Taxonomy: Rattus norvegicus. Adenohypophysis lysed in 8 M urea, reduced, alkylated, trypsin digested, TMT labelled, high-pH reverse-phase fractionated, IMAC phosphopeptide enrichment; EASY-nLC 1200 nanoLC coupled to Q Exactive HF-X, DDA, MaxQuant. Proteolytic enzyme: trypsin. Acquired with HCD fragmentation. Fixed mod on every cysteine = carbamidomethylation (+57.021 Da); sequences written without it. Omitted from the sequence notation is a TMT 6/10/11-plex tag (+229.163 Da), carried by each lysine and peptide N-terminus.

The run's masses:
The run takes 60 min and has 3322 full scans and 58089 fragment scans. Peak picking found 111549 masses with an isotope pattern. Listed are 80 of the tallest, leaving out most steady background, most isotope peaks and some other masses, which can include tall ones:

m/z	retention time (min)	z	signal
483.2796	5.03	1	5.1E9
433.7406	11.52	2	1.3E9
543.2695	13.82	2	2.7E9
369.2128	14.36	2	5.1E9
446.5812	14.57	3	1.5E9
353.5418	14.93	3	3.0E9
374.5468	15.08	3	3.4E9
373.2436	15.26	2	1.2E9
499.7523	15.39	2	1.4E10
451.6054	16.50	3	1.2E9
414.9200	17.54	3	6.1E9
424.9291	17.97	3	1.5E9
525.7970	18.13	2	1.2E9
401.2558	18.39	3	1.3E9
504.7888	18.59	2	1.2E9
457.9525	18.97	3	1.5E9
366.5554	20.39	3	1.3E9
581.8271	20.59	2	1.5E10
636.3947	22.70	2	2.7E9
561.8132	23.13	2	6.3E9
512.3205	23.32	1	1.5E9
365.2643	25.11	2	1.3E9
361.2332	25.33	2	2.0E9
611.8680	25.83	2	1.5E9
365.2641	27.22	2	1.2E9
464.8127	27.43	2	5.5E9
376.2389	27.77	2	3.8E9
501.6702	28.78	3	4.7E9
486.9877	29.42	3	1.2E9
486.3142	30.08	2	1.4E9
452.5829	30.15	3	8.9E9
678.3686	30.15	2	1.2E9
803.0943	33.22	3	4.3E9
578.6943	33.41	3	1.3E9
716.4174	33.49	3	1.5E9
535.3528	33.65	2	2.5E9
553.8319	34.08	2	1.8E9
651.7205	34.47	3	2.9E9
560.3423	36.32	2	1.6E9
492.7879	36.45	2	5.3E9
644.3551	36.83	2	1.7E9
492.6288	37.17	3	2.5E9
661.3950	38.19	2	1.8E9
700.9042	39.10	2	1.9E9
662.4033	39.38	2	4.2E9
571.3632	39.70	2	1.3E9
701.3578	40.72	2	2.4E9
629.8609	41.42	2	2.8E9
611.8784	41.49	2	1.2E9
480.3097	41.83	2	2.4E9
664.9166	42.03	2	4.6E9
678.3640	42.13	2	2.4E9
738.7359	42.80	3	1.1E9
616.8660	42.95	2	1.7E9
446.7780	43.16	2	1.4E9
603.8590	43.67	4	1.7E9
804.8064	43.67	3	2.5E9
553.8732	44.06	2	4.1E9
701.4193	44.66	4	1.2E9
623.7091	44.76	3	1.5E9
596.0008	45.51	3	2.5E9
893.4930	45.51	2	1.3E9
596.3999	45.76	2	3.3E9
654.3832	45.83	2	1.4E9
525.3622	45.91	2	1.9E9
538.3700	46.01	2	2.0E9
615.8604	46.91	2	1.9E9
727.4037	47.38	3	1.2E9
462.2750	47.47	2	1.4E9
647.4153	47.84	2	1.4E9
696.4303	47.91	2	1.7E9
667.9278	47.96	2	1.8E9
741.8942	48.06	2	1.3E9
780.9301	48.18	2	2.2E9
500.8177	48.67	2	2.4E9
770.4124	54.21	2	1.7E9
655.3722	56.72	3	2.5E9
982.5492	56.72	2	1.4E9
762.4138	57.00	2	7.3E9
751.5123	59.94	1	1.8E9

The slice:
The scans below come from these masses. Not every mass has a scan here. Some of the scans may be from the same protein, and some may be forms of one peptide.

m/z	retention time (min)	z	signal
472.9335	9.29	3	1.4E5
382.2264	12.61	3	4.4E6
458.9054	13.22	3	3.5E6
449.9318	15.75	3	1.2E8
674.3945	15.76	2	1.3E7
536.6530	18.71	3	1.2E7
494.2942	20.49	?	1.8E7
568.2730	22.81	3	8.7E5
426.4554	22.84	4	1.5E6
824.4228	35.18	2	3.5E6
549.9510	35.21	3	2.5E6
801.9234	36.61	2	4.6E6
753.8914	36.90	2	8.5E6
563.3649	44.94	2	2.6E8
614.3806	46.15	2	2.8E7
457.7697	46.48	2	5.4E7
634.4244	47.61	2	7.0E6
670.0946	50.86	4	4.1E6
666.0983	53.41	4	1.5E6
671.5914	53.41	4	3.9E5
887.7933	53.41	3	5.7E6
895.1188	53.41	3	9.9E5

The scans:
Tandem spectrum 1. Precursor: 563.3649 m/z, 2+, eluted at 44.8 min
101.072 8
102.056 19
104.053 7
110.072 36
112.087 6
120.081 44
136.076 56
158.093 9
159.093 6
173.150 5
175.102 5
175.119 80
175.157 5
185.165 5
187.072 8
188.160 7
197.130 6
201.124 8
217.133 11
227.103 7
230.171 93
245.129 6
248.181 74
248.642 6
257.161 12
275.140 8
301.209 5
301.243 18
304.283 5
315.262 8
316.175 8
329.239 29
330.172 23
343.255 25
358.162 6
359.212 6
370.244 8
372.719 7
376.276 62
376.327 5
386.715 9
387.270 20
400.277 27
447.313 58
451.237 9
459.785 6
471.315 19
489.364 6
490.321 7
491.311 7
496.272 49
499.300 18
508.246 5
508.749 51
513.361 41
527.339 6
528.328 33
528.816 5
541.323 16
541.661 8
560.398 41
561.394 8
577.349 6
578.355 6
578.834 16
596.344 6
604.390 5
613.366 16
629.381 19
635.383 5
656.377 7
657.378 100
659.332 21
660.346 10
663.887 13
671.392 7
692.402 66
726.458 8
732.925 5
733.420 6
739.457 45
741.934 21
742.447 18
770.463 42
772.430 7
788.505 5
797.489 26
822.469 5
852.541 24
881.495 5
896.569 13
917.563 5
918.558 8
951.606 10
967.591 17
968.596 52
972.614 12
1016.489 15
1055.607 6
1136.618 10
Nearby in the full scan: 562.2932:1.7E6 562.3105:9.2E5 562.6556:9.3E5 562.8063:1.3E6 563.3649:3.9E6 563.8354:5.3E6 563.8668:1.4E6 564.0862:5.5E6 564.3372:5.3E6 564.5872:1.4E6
Shortlist:
1. VALPELVR (99%)
From: Ubiquitin carboxyl-terminal hydrolase (Usp5, A6ILL7)
Peak labels:
102.056 Imm-E
112.087 Imm-R-NH3
158.093 y1-NH3
175.119 y1
230.171 whole tag
257.161 y2-NH3
301.243 a1
329.239 b1
370.244 y3-NH3
387.270 y3
400.277 b2
513.361 b3
596.344 y5-NH3
613.366 y5
726.458 y6
739.457 b5
797.489 y7
852.541 b6
951.606 b7

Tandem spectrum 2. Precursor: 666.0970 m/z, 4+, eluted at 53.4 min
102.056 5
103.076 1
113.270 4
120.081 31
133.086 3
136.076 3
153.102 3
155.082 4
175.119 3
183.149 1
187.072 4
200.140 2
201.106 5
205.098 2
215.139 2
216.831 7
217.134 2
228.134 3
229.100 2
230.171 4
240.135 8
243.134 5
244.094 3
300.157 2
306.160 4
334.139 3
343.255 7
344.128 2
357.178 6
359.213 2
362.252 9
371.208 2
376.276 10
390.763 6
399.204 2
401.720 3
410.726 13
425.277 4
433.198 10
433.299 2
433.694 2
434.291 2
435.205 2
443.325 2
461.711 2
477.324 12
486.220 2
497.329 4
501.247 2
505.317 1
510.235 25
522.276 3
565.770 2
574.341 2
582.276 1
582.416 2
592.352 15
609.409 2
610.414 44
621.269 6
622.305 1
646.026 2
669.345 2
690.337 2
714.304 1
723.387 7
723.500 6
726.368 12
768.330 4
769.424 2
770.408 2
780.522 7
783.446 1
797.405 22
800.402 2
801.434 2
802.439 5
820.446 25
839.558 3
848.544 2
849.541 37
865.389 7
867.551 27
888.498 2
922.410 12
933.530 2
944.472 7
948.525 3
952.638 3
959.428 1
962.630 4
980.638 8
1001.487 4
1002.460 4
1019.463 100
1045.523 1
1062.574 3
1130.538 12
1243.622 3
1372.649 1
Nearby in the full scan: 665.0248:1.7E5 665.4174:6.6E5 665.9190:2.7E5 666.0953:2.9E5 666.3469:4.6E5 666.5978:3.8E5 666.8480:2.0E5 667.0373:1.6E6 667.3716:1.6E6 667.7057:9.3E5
Shortlist:
1. EYFGAFGEIENIELPMDTK (99%)
From: Heterogeneous nuclear ribonucleoprotein D-like (Hnrnpdl, Q3SWU3)
Peak labels:
102.056 Imm-E
120.081 Imm-F
136.076 Imm-Y
230.171 whole tag
300.157 internal GEI
334.139 internal FGE
344.128 internal PMD
357.178 internal IEN
359.213 b1
376.276 y1
401.720 y5-H2O(2+)
410.726 y5(2+)
477.324 y2
486.220 internal EIEN
522.276 b2
574.341 y3-H2O
592.352 y3
669.345 b3
723.387 y4
726.368 b4
797.405 b5
802.439 y5-H2O
820.446 y5
933.530 y6
944.472 b6
1001.487 b7
1062.574 y7
1130.538 b8
1243.622 b9
Apparently also in the isolation window: LPGLIGSIPGPFGEEMR (3+, m/z 667.04): y1 175.119, y2 306.160, y3 435.205, b3 497.329, b4 610.414, y5 621.269, b5 723.500, b6 780.522, y7 865.389, b7 867.551, y8 922.410, b8 980.638, y9 1019.463

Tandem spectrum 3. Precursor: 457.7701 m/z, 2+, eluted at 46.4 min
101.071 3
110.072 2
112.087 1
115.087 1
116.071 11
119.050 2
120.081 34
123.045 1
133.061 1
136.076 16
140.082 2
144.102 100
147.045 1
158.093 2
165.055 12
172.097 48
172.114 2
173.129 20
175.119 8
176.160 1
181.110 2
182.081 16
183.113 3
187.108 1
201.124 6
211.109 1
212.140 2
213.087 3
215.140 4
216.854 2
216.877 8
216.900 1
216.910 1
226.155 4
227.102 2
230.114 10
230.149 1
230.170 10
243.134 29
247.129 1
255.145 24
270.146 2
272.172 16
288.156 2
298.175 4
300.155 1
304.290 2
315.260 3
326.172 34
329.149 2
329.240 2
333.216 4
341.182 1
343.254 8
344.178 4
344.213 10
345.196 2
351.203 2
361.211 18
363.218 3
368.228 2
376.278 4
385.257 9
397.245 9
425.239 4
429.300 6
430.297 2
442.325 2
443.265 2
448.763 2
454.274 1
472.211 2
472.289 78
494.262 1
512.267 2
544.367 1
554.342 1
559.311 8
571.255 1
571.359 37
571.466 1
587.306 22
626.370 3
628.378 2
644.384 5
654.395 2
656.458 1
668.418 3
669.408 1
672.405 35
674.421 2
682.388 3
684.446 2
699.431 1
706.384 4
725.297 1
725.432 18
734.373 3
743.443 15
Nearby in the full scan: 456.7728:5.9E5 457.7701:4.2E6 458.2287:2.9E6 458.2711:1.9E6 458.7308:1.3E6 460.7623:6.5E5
Shortlist: none found

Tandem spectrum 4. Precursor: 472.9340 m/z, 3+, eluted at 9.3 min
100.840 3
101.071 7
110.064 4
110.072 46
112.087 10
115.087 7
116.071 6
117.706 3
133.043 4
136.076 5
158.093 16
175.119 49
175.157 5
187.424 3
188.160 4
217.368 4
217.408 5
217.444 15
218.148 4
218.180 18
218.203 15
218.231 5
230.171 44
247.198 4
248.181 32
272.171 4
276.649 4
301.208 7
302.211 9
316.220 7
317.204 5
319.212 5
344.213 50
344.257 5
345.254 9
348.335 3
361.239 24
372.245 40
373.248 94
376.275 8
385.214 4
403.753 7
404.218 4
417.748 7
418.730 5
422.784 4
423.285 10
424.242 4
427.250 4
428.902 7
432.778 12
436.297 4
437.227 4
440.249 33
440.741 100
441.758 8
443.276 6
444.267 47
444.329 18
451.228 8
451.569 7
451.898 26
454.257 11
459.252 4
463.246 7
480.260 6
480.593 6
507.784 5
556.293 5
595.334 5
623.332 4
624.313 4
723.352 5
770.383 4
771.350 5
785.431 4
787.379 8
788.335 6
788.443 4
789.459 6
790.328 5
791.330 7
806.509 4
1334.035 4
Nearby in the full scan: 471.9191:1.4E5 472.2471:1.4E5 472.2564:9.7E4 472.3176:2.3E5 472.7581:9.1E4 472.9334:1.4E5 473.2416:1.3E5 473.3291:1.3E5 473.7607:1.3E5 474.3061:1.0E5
Shortlist: none found

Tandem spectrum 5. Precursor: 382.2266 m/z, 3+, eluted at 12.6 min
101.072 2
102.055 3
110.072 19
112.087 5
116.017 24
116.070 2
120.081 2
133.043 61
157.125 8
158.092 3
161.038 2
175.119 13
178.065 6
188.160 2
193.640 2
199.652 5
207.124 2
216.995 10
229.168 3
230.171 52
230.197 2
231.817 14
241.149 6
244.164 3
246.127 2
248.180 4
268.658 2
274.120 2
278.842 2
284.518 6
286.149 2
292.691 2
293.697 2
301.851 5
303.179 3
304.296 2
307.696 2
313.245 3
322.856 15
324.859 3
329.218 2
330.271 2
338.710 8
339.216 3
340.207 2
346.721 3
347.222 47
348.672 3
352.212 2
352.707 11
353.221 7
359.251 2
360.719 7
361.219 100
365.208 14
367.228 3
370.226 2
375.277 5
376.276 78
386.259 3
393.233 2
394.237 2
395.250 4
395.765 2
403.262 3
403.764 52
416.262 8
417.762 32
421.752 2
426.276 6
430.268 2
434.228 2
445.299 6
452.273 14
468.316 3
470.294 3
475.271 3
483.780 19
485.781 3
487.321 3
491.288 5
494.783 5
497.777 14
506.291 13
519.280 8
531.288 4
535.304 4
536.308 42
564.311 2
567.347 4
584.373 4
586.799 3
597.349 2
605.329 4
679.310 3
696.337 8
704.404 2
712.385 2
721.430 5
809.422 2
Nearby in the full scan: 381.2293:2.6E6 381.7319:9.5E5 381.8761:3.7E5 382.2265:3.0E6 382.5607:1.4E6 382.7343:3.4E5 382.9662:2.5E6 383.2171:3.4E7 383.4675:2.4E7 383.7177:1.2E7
Shortlist:
1. RVEDLQR (90%)
From: phosphatidylinositol-3,5-bisphosphate 3-phosphatase (Mtmr1, A0A8I5Y1D5)
Peak labels:
101.072 Imm-Q
102.055 Imm-E
112.087 Imm-R-NH3
158.092 y1-NH3
175.119 y1
193.640 b1(2+)
230.171 whole tag
286.149 y2-NH3
303.179 y2
307.696 b3(2+)
365.208 b4(2+)
416.262 y3
421.752 b5(2+)
468.316 b2-NH3
485.781 b6(2+)
531.288 y4
597.349 b3-NH3
712.385 b4-NH3
Apparently also in the isolation window: TRPHLCCK (4+, m/z 383.22): y1 376.276, b2 487.321, y2 536.308, b3 584.373, y3 696.337, b4 721.430, y4 809.422

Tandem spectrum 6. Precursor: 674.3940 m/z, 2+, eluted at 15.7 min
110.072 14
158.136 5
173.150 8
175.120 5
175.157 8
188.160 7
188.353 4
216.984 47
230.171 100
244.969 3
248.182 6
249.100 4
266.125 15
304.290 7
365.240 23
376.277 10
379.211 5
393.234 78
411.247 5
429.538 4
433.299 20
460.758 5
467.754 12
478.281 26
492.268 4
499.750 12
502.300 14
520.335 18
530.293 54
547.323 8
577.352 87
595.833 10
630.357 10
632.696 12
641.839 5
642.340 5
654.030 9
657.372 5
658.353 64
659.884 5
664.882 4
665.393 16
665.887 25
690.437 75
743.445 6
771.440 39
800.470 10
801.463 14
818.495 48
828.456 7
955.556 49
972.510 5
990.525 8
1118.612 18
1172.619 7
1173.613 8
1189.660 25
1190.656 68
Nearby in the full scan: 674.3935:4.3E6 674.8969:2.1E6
Shortlist:
1. YHQIGSGK (99%)
From: Heterogeneous nuclear ribonucleoprotein D-like (Hnrnpdl, Q3SWU3)
Peak labels:
110.072 Imm-H
230.171 whole tag
266.125 internal HQ
365.240 a1
376.277 y1
379.211 internal HQI
393.234 b1
433.299 y2
478.281 y7(2+)
502.300 a2
520.335 y3
530.293 b2
577.352 y4
630.357 a3
658.353 b3
665.393 precursor-H2O(2+)
665.887 precursor-NH3(2+)
690.437 y5
743.445 a4
771.440 b4
801.463 y6-NH3
818.495 y6
828.456 b5
955.556 y7
972.510 b7

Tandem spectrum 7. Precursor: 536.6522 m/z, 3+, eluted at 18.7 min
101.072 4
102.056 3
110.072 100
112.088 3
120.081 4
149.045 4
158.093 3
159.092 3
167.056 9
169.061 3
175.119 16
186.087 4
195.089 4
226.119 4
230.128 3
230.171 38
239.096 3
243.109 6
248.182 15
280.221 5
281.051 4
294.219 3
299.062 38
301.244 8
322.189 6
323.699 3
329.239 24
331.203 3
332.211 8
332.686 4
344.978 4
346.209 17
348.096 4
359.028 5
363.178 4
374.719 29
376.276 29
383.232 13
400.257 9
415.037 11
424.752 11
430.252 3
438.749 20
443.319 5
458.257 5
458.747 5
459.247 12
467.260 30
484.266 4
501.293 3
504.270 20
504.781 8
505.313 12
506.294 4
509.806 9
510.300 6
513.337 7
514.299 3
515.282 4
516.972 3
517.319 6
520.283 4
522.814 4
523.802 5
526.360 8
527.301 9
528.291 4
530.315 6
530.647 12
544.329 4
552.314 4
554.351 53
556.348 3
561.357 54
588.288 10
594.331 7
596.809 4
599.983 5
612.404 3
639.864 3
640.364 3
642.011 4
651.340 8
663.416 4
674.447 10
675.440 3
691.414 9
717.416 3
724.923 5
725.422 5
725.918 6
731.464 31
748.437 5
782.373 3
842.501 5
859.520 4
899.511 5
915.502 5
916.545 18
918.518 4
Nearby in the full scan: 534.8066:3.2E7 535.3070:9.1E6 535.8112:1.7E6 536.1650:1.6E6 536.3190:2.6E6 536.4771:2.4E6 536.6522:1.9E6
Shortlist:
1. VPQHGQGLGQK as its M+1 isotope (90%)
From: Plexin-B1 (Plxnb1, D3ZDX5)
Peak labels:
101.072 Imm-Q
110.072 Imm-H
158.093 internal GQ-CO
186.087 internal GQ
195.089 internal HG
226.119 internal PQ
230.171 whole tag
243.109 internal GQG
301.244 a1
329.239 b1
346.209 b4(2+)
363.178 internal PQH
374.719 b5(2+)
376.276 y1
438.749 b6(2+)
458.257 b7-H2O(2+)
458.747 b7-NH3(2+)
459.247 b7-NH3(2+) iso1
467.260 b7(2+)
523.802 b8(2+)
526.360 a3
527.301 y8(2+)
530.315 precursor-H2O(3+)
530.647 precursor-NH3(3+)
544.329 y3-NH3
552.314 b9(2+)
554.351 b3
561.357 y3
639.864 y10(2+)
640.364 y10(2+) iso1
663.416 a4
674.447 y4
691.414 b4
731.464 y5
748.437 b5
842.501 y6-NH3
859.520 y6
899.511 y7-NH3
915.502 b7-H2O
916.545 y7

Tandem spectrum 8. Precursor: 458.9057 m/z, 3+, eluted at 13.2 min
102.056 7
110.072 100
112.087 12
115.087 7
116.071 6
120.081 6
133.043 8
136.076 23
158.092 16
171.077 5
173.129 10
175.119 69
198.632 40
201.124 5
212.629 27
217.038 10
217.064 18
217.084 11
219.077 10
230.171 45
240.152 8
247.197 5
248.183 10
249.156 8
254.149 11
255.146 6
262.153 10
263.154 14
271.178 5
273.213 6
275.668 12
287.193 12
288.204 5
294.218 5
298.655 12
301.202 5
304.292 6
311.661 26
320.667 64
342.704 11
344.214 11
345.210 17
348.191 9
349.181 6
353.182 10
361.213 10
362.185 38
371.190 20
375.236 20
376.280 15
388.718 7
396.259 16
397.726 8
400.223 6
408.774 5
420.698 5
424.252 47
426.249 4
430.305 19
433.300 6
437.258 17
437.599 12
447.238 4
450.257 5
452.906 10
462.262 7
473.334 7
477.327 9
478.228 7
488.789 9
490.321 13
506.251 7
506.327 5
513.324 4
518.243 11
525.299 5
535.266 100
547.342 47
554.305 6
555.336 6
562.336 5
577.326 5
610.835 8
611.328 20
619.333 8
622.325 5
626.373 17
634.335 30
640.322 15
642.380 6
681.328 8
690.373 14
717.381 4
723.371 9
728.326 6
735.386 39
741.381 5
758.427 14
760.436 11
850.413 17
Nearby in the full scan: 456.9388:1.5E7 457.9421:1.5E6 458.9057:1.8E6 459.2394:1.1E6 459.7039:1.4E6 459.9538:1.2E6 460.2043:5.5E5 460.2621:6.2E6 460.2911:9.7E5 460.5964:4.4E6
Shortlist:
1. GHTDTVCSLR (99%)
From: Transcription initiation factor TFIID subunit 5 (Taf5, A6JHP4)
Peak labels:
110.072 Imm-H
112.087 Imm-R-NH3
133.043 Imm-C(cam)
158.092 y1-NH3
173.129 internal TV-CO
175.119 y1
201.124 internal TV
212.629 b2(2+)
217.084 internal TD
230.171 whole tag
254.149 b3-H2O(2+)
263.154 b3(2+)
271.178 y2-NH3
287.193 b1
288.204 y2
311.661 b4-H2O(2+)
320.667 b4(2+)
362.185 b5-H2O(2+)
371.190 b5(2+)
375.236 y3
396.259 a2
424.252 b2
452.906 precursor-H2O(3+)
518.243 y4-NH3
525.299 b3
535.266 y4
634.335 y5
640.322 b4
717.381 y6-H2O
723.371 b5-H2O
735.386 y6
741.381 b5
850.413 y7
Apparently also in the isolation window: EM[Oxidation]LAHGGGK (3+, m/z 458.59): y1 376.280, y2 433.300, y3 490.321, b2 506.251, y4 547.342, b3 619.333, b4 690.373

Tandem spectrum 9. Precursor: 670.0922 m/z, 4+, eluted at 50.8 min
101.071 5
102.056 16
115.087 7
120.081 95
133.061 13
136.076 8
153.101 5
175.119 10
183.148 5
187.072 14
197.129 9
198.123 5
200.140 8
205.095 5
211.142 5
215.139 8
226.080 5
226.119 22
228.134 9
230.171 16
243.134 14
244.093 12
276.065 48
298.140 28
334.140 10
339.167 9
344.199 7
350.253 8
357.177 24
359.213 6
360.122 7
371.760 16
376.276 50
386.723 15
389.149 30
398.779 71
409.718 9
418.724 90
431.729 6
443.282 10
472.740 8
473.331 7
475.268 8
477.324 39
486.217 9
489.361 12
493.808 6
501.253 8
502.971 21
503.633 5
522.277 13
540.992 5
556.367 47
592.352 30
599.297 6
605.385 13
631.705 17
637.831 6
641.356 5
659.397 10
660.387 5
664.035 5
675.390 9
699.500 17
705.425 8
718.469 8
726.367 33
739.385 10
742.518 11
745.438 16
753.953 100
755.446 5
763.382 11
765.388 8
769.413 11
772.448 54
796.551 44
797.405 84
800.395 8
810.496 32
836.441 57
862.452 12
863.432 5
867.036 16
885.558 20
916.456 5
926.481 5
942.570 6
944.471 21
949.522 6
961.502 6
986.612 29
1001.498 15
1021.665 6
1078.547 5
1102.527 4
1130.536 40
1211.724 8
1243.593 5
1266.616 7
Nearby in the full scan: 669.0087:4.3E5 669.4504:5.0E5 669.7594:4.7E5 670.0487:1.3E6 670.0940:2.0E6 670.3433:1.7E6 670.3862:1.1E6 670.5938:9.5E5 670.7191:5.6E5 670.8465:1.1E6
Against scan 2, this peptide measures about 15.98 Da heavier. Recurring here: that scan's b4, b5, b6, b7, b8, y1, y2 and y3. Moved by the same mass, divided by the ion's charge: that scan's y4 to 739.385, y5 to 836.441, y5(2+) to 418.724, y6 to 949.522.
Shortlist:
1. EYFGAFGEIENIELPM[Oxidation]DTK (99%)
From: Heterogeneous nuclear ribonucleoprotein D-like (Hnrnpdl, Q3SWU3)
Peak labels:
102.056 Imm-E
120.081 Imm-F
136.076 Imm-Y
230.171 whole tag
334.140 internal FGE
339.167 internal IEN-H2O
357.177 internal IEN
359.213 b1
360.122 internal PM[Oxidation]D
376.276 y1
386.723 y5-CH4SO(2+)
409.718 y5-H2O(2+)
418.724 y5(2+)
475.268 y6(2+)
477.324 y2
486.217 internal EIEN
522.277 b2
592.352 y3
641.356 a3
675.390 y4-CH4SO
726.367 b4
739.385 y4
769.413 a5
797.405 b5
836.441 y5
944.471 b6
949.522 y6
1001.498 b7
1130.536 b8

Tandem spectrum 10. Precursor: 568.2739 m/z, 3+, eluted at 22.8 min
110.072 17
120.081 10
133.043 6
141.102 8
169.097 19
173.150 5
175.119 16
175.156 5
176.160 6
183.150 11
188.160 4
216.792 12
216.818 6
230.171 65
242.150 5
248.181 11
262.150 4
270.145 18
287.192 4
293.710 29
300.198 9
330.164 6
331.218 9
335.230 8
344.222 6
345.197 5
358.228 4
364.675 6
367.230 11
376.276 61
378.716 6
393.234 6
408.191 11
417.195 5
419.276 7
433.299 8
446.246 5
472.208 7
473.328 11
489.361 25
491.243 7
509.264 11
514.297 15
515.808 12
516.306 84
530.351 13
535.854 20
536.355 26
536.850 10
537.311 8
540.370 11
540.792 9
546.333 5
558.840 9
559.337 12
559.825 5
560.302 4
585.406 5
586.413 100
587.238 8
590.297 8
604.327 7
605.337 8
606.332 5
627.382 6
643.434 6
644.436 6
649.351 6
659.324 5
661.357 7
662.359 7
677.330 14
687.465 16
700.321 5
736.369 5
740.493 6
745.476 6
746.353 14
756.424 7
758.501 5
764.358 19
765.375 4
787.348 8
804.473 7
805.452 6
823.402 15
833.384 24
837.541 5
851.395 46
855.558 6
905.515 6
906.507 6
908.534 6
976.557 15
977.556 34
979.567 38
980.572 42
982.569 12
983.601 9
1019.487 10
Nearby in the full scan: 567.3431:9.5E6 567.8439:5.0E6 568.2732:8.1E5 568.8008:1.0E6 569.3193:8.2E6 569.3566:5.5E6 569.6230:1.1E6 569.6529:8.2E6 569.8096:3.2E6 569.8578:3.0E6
Shortlist:
1. HFIECSLDCHR (90%)
From: Transcription initiation factor TFIID subunit 5 (Taf5, A6JHP4)
Peak labels:
110.072 Imm-H
120.081 Imm-F
133.043 Imm-C(cam)
175.119 y1
230.171 whole tag
367.230 b1
378.716 b4(2+)
472.208 y3
514.297 b2
587.238 y4
627.382 b3
700.321 y5
756.424 b4
787.348 y6

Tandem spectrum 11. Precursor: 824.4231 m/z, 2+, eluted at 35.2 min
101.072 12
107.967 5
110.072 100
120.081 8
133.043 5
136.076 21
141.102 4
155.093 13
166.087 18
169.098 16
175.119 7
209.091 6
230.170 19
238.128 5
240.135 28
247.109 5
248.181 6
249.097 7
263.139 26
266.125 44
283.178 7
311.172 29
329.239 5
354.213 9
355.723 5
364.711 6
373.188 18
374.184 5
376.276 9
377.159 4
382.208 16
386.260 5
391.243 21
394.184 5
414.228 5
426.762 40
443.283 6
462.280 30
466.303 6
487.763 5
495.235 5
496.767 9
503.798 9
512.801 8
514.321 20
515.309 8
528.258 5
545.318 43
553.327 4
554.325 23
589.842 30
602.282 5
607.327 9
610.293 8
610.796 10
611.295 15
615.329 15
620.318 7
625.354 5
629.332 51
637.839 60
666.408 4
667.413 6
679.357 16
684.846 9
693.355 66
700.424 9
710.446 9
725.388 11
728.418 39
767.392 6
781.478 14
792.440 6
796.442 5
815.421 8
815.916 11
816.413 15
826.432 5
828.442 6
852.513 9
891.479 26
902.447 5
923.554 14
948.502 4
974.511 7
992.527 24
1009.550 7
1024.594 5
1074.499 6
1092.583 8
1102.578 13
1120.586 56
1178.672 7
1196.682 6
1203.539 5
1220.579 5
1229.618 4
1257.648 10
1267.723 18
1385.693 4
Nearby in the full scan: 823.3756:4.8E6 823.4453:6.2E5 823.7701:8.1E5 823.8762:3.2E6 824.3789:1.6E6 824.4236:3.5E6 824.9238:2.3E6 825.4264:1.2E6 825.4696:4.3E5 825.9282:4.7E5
Shortlist:
1. GVENVYTQHQPF (99%)
From: Vacuolar protein sorting-associated protein 45 (Vps45, O08700)
Peak labels:
101.072 Imm-Q
110.072 Imm-H
120.081 Imm-F
136.076 Imm-Y
166.087 y1
230.170 whole tag
263.139 y2
373.188 y3-H2O
386.260 b2
394.184 internal QHQ
495.235 internal TQHQ
515.309 b3
528.258 y4
620.318 b9-H2O(2+)
629.332 b9(2+)
684.846 b10-NH3(2+)
693.355 b10(2+)
700.424 a5
728.418 b5
815.421 precursor-H2O(2+)
815.916 precursor-NH3(2+)
816.413 precursor-NH3(2+) iso1
891.479 b6
974.511 b7-H2O
992.527 b7
1102.578 b8-H2O
1120.586 b8
1257.648 b9
1385.693 b10

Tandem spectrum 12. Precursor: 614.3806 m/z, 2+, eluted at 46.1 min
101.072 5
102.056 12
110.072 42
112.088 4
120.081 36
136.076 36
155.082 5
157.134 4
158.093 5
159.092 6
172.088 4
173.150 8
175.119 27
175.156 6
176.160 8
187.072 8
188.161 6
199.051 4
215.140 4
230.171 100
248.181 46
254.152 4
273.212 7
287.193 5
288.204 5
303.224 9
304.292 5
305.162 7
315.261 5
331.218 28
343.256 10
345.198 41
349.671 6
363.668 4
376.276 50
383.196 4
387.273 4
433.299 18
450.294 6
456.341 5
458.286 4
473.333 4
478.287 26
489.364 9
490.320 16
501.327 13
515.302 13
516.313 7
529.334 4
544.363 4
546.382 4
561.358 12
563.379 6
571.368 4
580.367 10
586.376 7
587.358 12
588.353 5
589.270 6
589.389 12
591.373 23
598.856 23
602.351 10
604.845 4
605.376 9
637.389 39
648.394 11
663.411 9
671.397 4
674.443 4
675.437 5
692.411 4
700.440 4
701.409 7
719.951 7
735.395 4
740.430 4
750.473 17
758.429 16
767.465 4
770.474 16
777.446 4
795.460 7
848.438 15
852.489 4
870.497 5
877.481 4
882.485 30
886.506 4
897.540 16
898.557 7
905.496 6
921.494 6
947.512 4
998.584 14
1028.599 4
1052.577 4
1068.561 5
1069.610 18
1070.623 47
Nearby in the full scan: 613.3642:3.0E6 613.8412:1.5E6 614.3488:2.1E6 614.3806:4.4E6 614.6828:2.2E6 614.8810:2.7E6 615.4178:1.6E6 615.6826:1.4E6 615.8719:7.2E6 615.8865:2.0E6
Shortlist:
1. TFLGFGK (99%)
From: Ubiquitin carboxyl-terminal hydrolase (Usp5, A6ILL7)
Peak labels:
120.081 Imm-F
230.171 whole tag
303.224 a1
331.218 b1
376.276 y1
433.299 y2
450.294 a2
478.287 b2
563.379 a3
580.367 y3
591.373 b3
605.376 precursor-H2O(2+)
637.389 y4
648.394 b4
750.473 y5
767.465 a5
777.446 b5-H2O
795.460 b5
852.489 b6
897.540 y6

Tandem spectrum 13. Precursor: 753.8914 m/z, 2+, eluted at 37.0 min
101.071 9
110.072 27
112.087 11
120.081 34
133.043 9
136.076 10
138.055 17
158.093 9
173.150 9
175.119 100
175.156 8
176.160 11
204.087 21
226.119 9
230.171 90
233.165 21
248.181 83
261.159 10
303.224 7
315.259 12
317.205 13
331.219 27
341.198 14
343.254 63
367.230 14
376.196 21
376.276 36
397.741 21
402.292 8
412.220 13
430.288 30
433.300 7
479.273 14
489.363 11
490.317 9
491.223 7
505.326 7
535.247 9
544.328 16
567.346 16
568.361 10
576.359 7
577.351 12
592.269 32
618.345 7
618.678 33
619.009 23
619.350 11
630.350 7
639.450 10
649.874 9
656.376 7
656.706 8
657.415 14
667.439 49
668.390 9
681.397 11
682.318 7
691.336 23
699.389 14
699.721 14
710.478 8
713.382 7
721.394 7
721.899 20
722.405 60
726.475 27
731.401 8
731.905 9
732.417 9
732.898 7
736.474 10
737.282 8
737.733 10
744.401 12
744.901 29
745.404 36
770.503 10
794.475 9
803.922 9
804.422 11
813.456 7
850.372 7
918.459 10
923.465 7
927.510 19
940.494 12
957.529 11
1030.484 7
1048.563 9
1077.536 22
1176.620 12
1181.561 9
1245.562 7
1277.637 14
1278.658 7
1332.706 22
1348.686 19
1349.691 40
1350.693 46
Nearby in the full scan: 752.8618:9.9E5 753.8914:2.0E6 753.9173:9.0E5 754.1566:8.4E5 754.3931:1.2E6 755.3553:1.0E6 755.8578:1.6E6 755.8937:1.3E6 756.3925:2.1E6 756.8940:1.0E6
Shortlist:
1. SLNILGCCQGR (75%)
From: Vacuolar protein sorting-associated protein 45 (Vps45, O08700), if the peptide is right
Peak labels:
101.071 Imm-Q
112.087 Imm-R-NH3
133.043 Imm-C(cam)
158.093 y1-NH3
175.119 y1
230.171 whole tag
317.205 b1
402.292 a2
430.288 b2
544.328 b3
657.415 b4
737.282 y6
770.503 b5
850.372 y7

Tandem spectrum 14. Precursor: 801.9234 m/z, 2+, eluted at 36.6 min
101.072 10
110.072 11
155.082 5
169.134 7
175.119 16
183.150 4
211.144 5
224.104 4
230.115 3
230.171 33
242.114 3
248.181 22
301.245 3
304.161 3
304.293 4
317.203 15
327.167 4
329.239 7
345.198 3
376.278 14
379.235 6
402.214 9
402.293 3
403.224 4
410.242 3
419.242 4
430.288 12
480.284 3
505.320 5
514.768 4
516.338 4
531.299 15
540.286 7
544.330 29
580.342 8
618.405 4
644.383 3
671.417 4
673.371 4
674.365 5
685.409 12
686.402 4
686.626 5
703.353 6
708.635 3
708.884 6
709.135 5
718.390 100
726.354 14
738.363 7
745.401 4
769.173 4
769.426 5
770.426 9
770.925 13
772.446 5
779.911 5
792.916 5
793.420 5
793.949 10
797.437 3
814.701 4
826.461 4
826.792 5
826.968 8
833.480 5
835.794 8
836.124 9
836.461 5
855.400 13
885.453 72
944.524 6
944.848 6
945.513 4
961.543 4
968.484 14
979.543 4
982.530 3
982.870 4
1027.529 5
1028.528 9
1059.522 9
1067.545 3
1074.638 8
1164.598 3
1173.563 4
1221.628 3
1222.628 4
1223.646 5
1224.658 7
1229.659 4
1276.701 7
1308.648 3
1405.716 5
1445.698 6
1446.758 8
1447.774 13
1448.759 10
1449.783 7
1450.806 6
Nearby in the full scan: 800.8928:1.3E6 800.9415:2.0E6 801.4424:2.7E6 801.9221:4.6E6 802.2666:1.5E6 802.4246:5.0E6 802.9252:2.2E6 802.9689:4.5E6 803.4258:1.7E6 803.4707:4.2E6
Shortlist:
1. SLNPEDPTTPFR (99%)
From: Plexin-B1 (Plxnb1, D3ZDX5)
Peak labels:
175.119 y1
230.171 whole tag
317.203 b1
402.214 y3-NH3
402.293 a2
419.242 y3
430.288 b2
516.338 a3
544.330 b3
718.390 y6
770.426 b5
792.916 precursor-H2O(2+)
793.420 precursor-H2O(2+) iso1
885.453 b6
1059.522 y9
1173.563 y10

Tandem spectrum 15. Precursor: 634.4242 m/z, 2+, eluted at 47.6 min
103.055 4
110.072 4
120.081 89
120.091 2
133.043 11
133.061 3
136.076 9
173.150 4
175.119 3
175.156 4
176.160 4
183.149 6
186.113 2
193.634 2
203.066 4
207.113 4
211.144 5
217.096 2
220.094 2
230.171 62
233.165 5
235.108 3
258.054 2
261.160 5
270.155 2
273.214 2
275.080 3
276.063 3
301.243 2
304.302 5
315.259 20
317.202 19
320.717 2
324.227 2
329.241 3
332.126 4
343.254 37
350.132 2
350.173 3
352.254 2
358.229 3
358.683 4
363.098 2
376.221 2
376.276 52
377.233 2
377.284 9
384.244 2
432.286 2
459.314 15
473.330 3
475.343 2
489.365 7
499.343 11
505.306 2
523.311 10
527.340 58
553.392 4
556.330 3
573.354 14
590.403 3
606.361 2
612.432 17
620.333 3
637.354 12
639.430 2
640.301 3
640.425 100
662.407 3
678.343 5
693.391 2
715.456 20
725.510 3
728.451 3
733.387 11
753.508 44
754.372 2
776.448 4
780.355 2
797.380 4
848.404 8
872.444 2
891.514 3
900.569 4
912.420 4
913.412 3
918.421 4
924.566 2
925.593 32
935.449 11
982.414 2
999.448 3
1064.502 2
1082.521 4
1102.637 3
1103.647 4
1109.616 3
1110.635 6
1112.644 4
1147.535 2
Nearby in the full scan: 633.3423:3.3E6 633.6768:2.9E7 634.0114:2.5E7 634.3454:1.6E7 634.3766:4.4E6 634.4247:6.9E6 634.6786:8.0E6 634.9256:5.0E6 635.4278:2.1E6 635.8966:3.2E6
Shortlist: unknown

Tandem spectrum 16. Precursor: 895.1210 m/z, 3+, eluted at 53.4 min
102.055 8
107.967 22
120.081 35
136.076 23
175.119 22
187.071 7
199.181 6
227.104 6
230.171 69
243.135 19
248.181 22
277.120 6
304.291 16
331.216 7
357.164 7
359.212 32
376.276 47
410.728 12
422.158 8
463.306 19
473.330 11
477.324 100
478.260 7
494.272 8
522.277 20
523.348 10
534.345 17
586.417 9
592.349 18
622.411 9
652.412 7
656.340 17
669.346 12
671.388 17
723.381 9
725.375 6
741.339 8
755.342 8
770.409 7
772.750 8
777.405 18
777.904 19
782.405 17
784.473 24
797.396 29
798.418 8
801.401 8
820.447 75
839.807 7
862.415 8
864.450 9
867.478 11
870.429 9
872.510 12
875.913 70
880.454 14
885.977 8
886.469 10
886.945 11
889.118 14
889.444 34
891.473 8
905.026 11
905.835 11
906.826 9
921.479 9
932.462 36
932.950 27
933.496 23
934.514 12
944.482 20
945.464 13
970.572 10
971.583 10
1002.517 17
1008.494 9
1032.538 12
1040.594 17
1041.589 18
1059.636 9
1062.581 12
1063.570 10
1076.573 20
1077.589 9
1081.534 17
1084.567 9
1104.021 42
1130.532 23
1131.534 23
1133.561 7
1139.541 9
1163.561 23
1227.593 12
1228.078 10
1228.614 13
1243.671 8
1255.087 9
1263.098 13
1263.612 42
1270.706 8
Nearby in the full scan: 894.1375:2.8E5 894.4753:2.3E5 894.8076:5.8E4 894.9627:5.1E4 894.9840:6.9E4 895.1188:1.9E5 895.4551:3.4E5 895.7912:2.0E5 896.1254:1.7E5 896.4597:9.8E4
Relative to scan 2, this peptide measures about 21.98 Da heavier. The peaks in common include scan 2's b6, b8, y1, y2, y3, y4, y5 and y5(2+). Moved by the same mass: scan 2's y7 to 1084.567.
Shortlist:
1. EYFGAFGEIENIELPMDTK, carrying a sodium ion in place of a proton (+21.982 Da) at an undetermined site (90%)
From: Heterogeneous nuclear ribonucleoprotein D-like (Hnrnpdl, Q3SWU3)
Peak labels:
102.055 Imm-E
120.081 Imm-F
136.076 Imm-Y
230.171 whole tag
331.216 a1
359.212 b1
376.276 y1
410.728 y5(2+)
477.324 y2
494.272 a2
522.277 b2
592.349 y3
656.340 y9(2+)
669.346 b3
723.381 y4
777.405 y11(2+)
777.904 y11(2+) iso1
797.396 b5
820.447 y5
870.429 y13(2+)
889.118 precursor-H2O(3+)
889.444 precursor-NH3(3+)
944.482 b6
1081.534 y17(2+)
1084.567 y7
1130.532 b8
1131.534 b8 iso1

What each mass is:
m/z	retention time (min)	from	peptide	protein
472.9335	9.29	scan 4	unlabelled	-
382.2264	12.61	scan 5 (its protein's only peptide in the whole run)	RVEDLQR	Mtmr1 (rests on one peptide)
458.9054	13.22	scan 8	GHTDTVCSLR	Taf5
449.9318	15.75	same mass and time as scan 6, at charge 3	YHQIGSGK	Hnrnpdl
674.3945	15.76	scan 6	YHQIGSGK	Hnrnpdl
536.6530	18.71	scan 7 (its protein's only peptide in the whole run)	VPQHGQGLGQK as its M+1 isotope	Plxnb1 (rests on one peptide)
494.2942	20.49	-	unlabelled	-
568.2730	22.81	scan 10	HFIECSLDCHR	Taf5
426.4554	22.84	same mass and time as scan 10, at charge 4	HFIECSLDCHR	Taf5
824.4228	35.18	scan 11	GVENVYTQHQPF	Vps45
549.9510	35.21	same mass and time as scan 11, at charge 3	GVENVYTQHQPF	Vps45
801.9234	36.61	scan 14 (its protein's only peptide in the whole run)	SLNPEDPTTPFR	Plxnb1 (rests on one peptide)
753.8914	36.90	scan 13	SLNILGCCQGR (uncertain)	Vps45, if the peptide is right
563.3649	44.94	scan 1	VALPELVR	Usp5
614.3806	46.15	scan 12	TFLGFGK	Usp5
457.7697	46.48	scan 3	unlabelled	-
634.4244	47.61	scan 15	unlabelled	-
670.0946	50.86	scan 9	EYFGAFGEIENIELPM[Oxidation]DTK	Hnrnpdl
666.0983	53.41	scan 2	EYFGAFGEIENIELPMDTK	Hnrnpdl
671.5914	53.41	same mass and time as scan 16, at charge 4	EYFGAFGEIENIELPMDTK, carrying a sodium ion in place of a proton (+21.982 Da) at an undetermined site	Hnrnpdl
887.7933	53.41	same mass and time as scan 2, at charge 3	EYFGAFGEIENIELPMDTK	Hnrnpdl
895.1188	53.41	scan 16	EYFGAFGEIENIELPMDTK + a sodium ion in place of a proton (+21.982 Da) (site open)	Hnrnpdl

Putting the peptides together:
- Scans 1 and 12: 2 peptides of Ubiquitin carboxyl-terminal hydrolase (Usp5, A6ILL7). These scans cover residues 49-55 and 517-524 of its 858 residues.
- Scans 2, 6, 9 and 16: 2 peptides of Heterogeneous nuclear ribonucleoprotein D-like (Hnrnpdl, Q3SWU3). These scans cover residues 154-172 and 198-205 of its 322 residues.
- Scans 7 and 14: 2 peptides of Plexin-B1 (Plxnb1, D3ZDX5). These scans cover residues 1291-1301 and 1368-1379 of its 2121 residues.
- Scans 8 and 10: 2 peptides of Transcription initiation factor TFIID subunit 5 (Taf5, A6JHP4). These scans cover residues 221-231 and 707-716 of its 798 residues.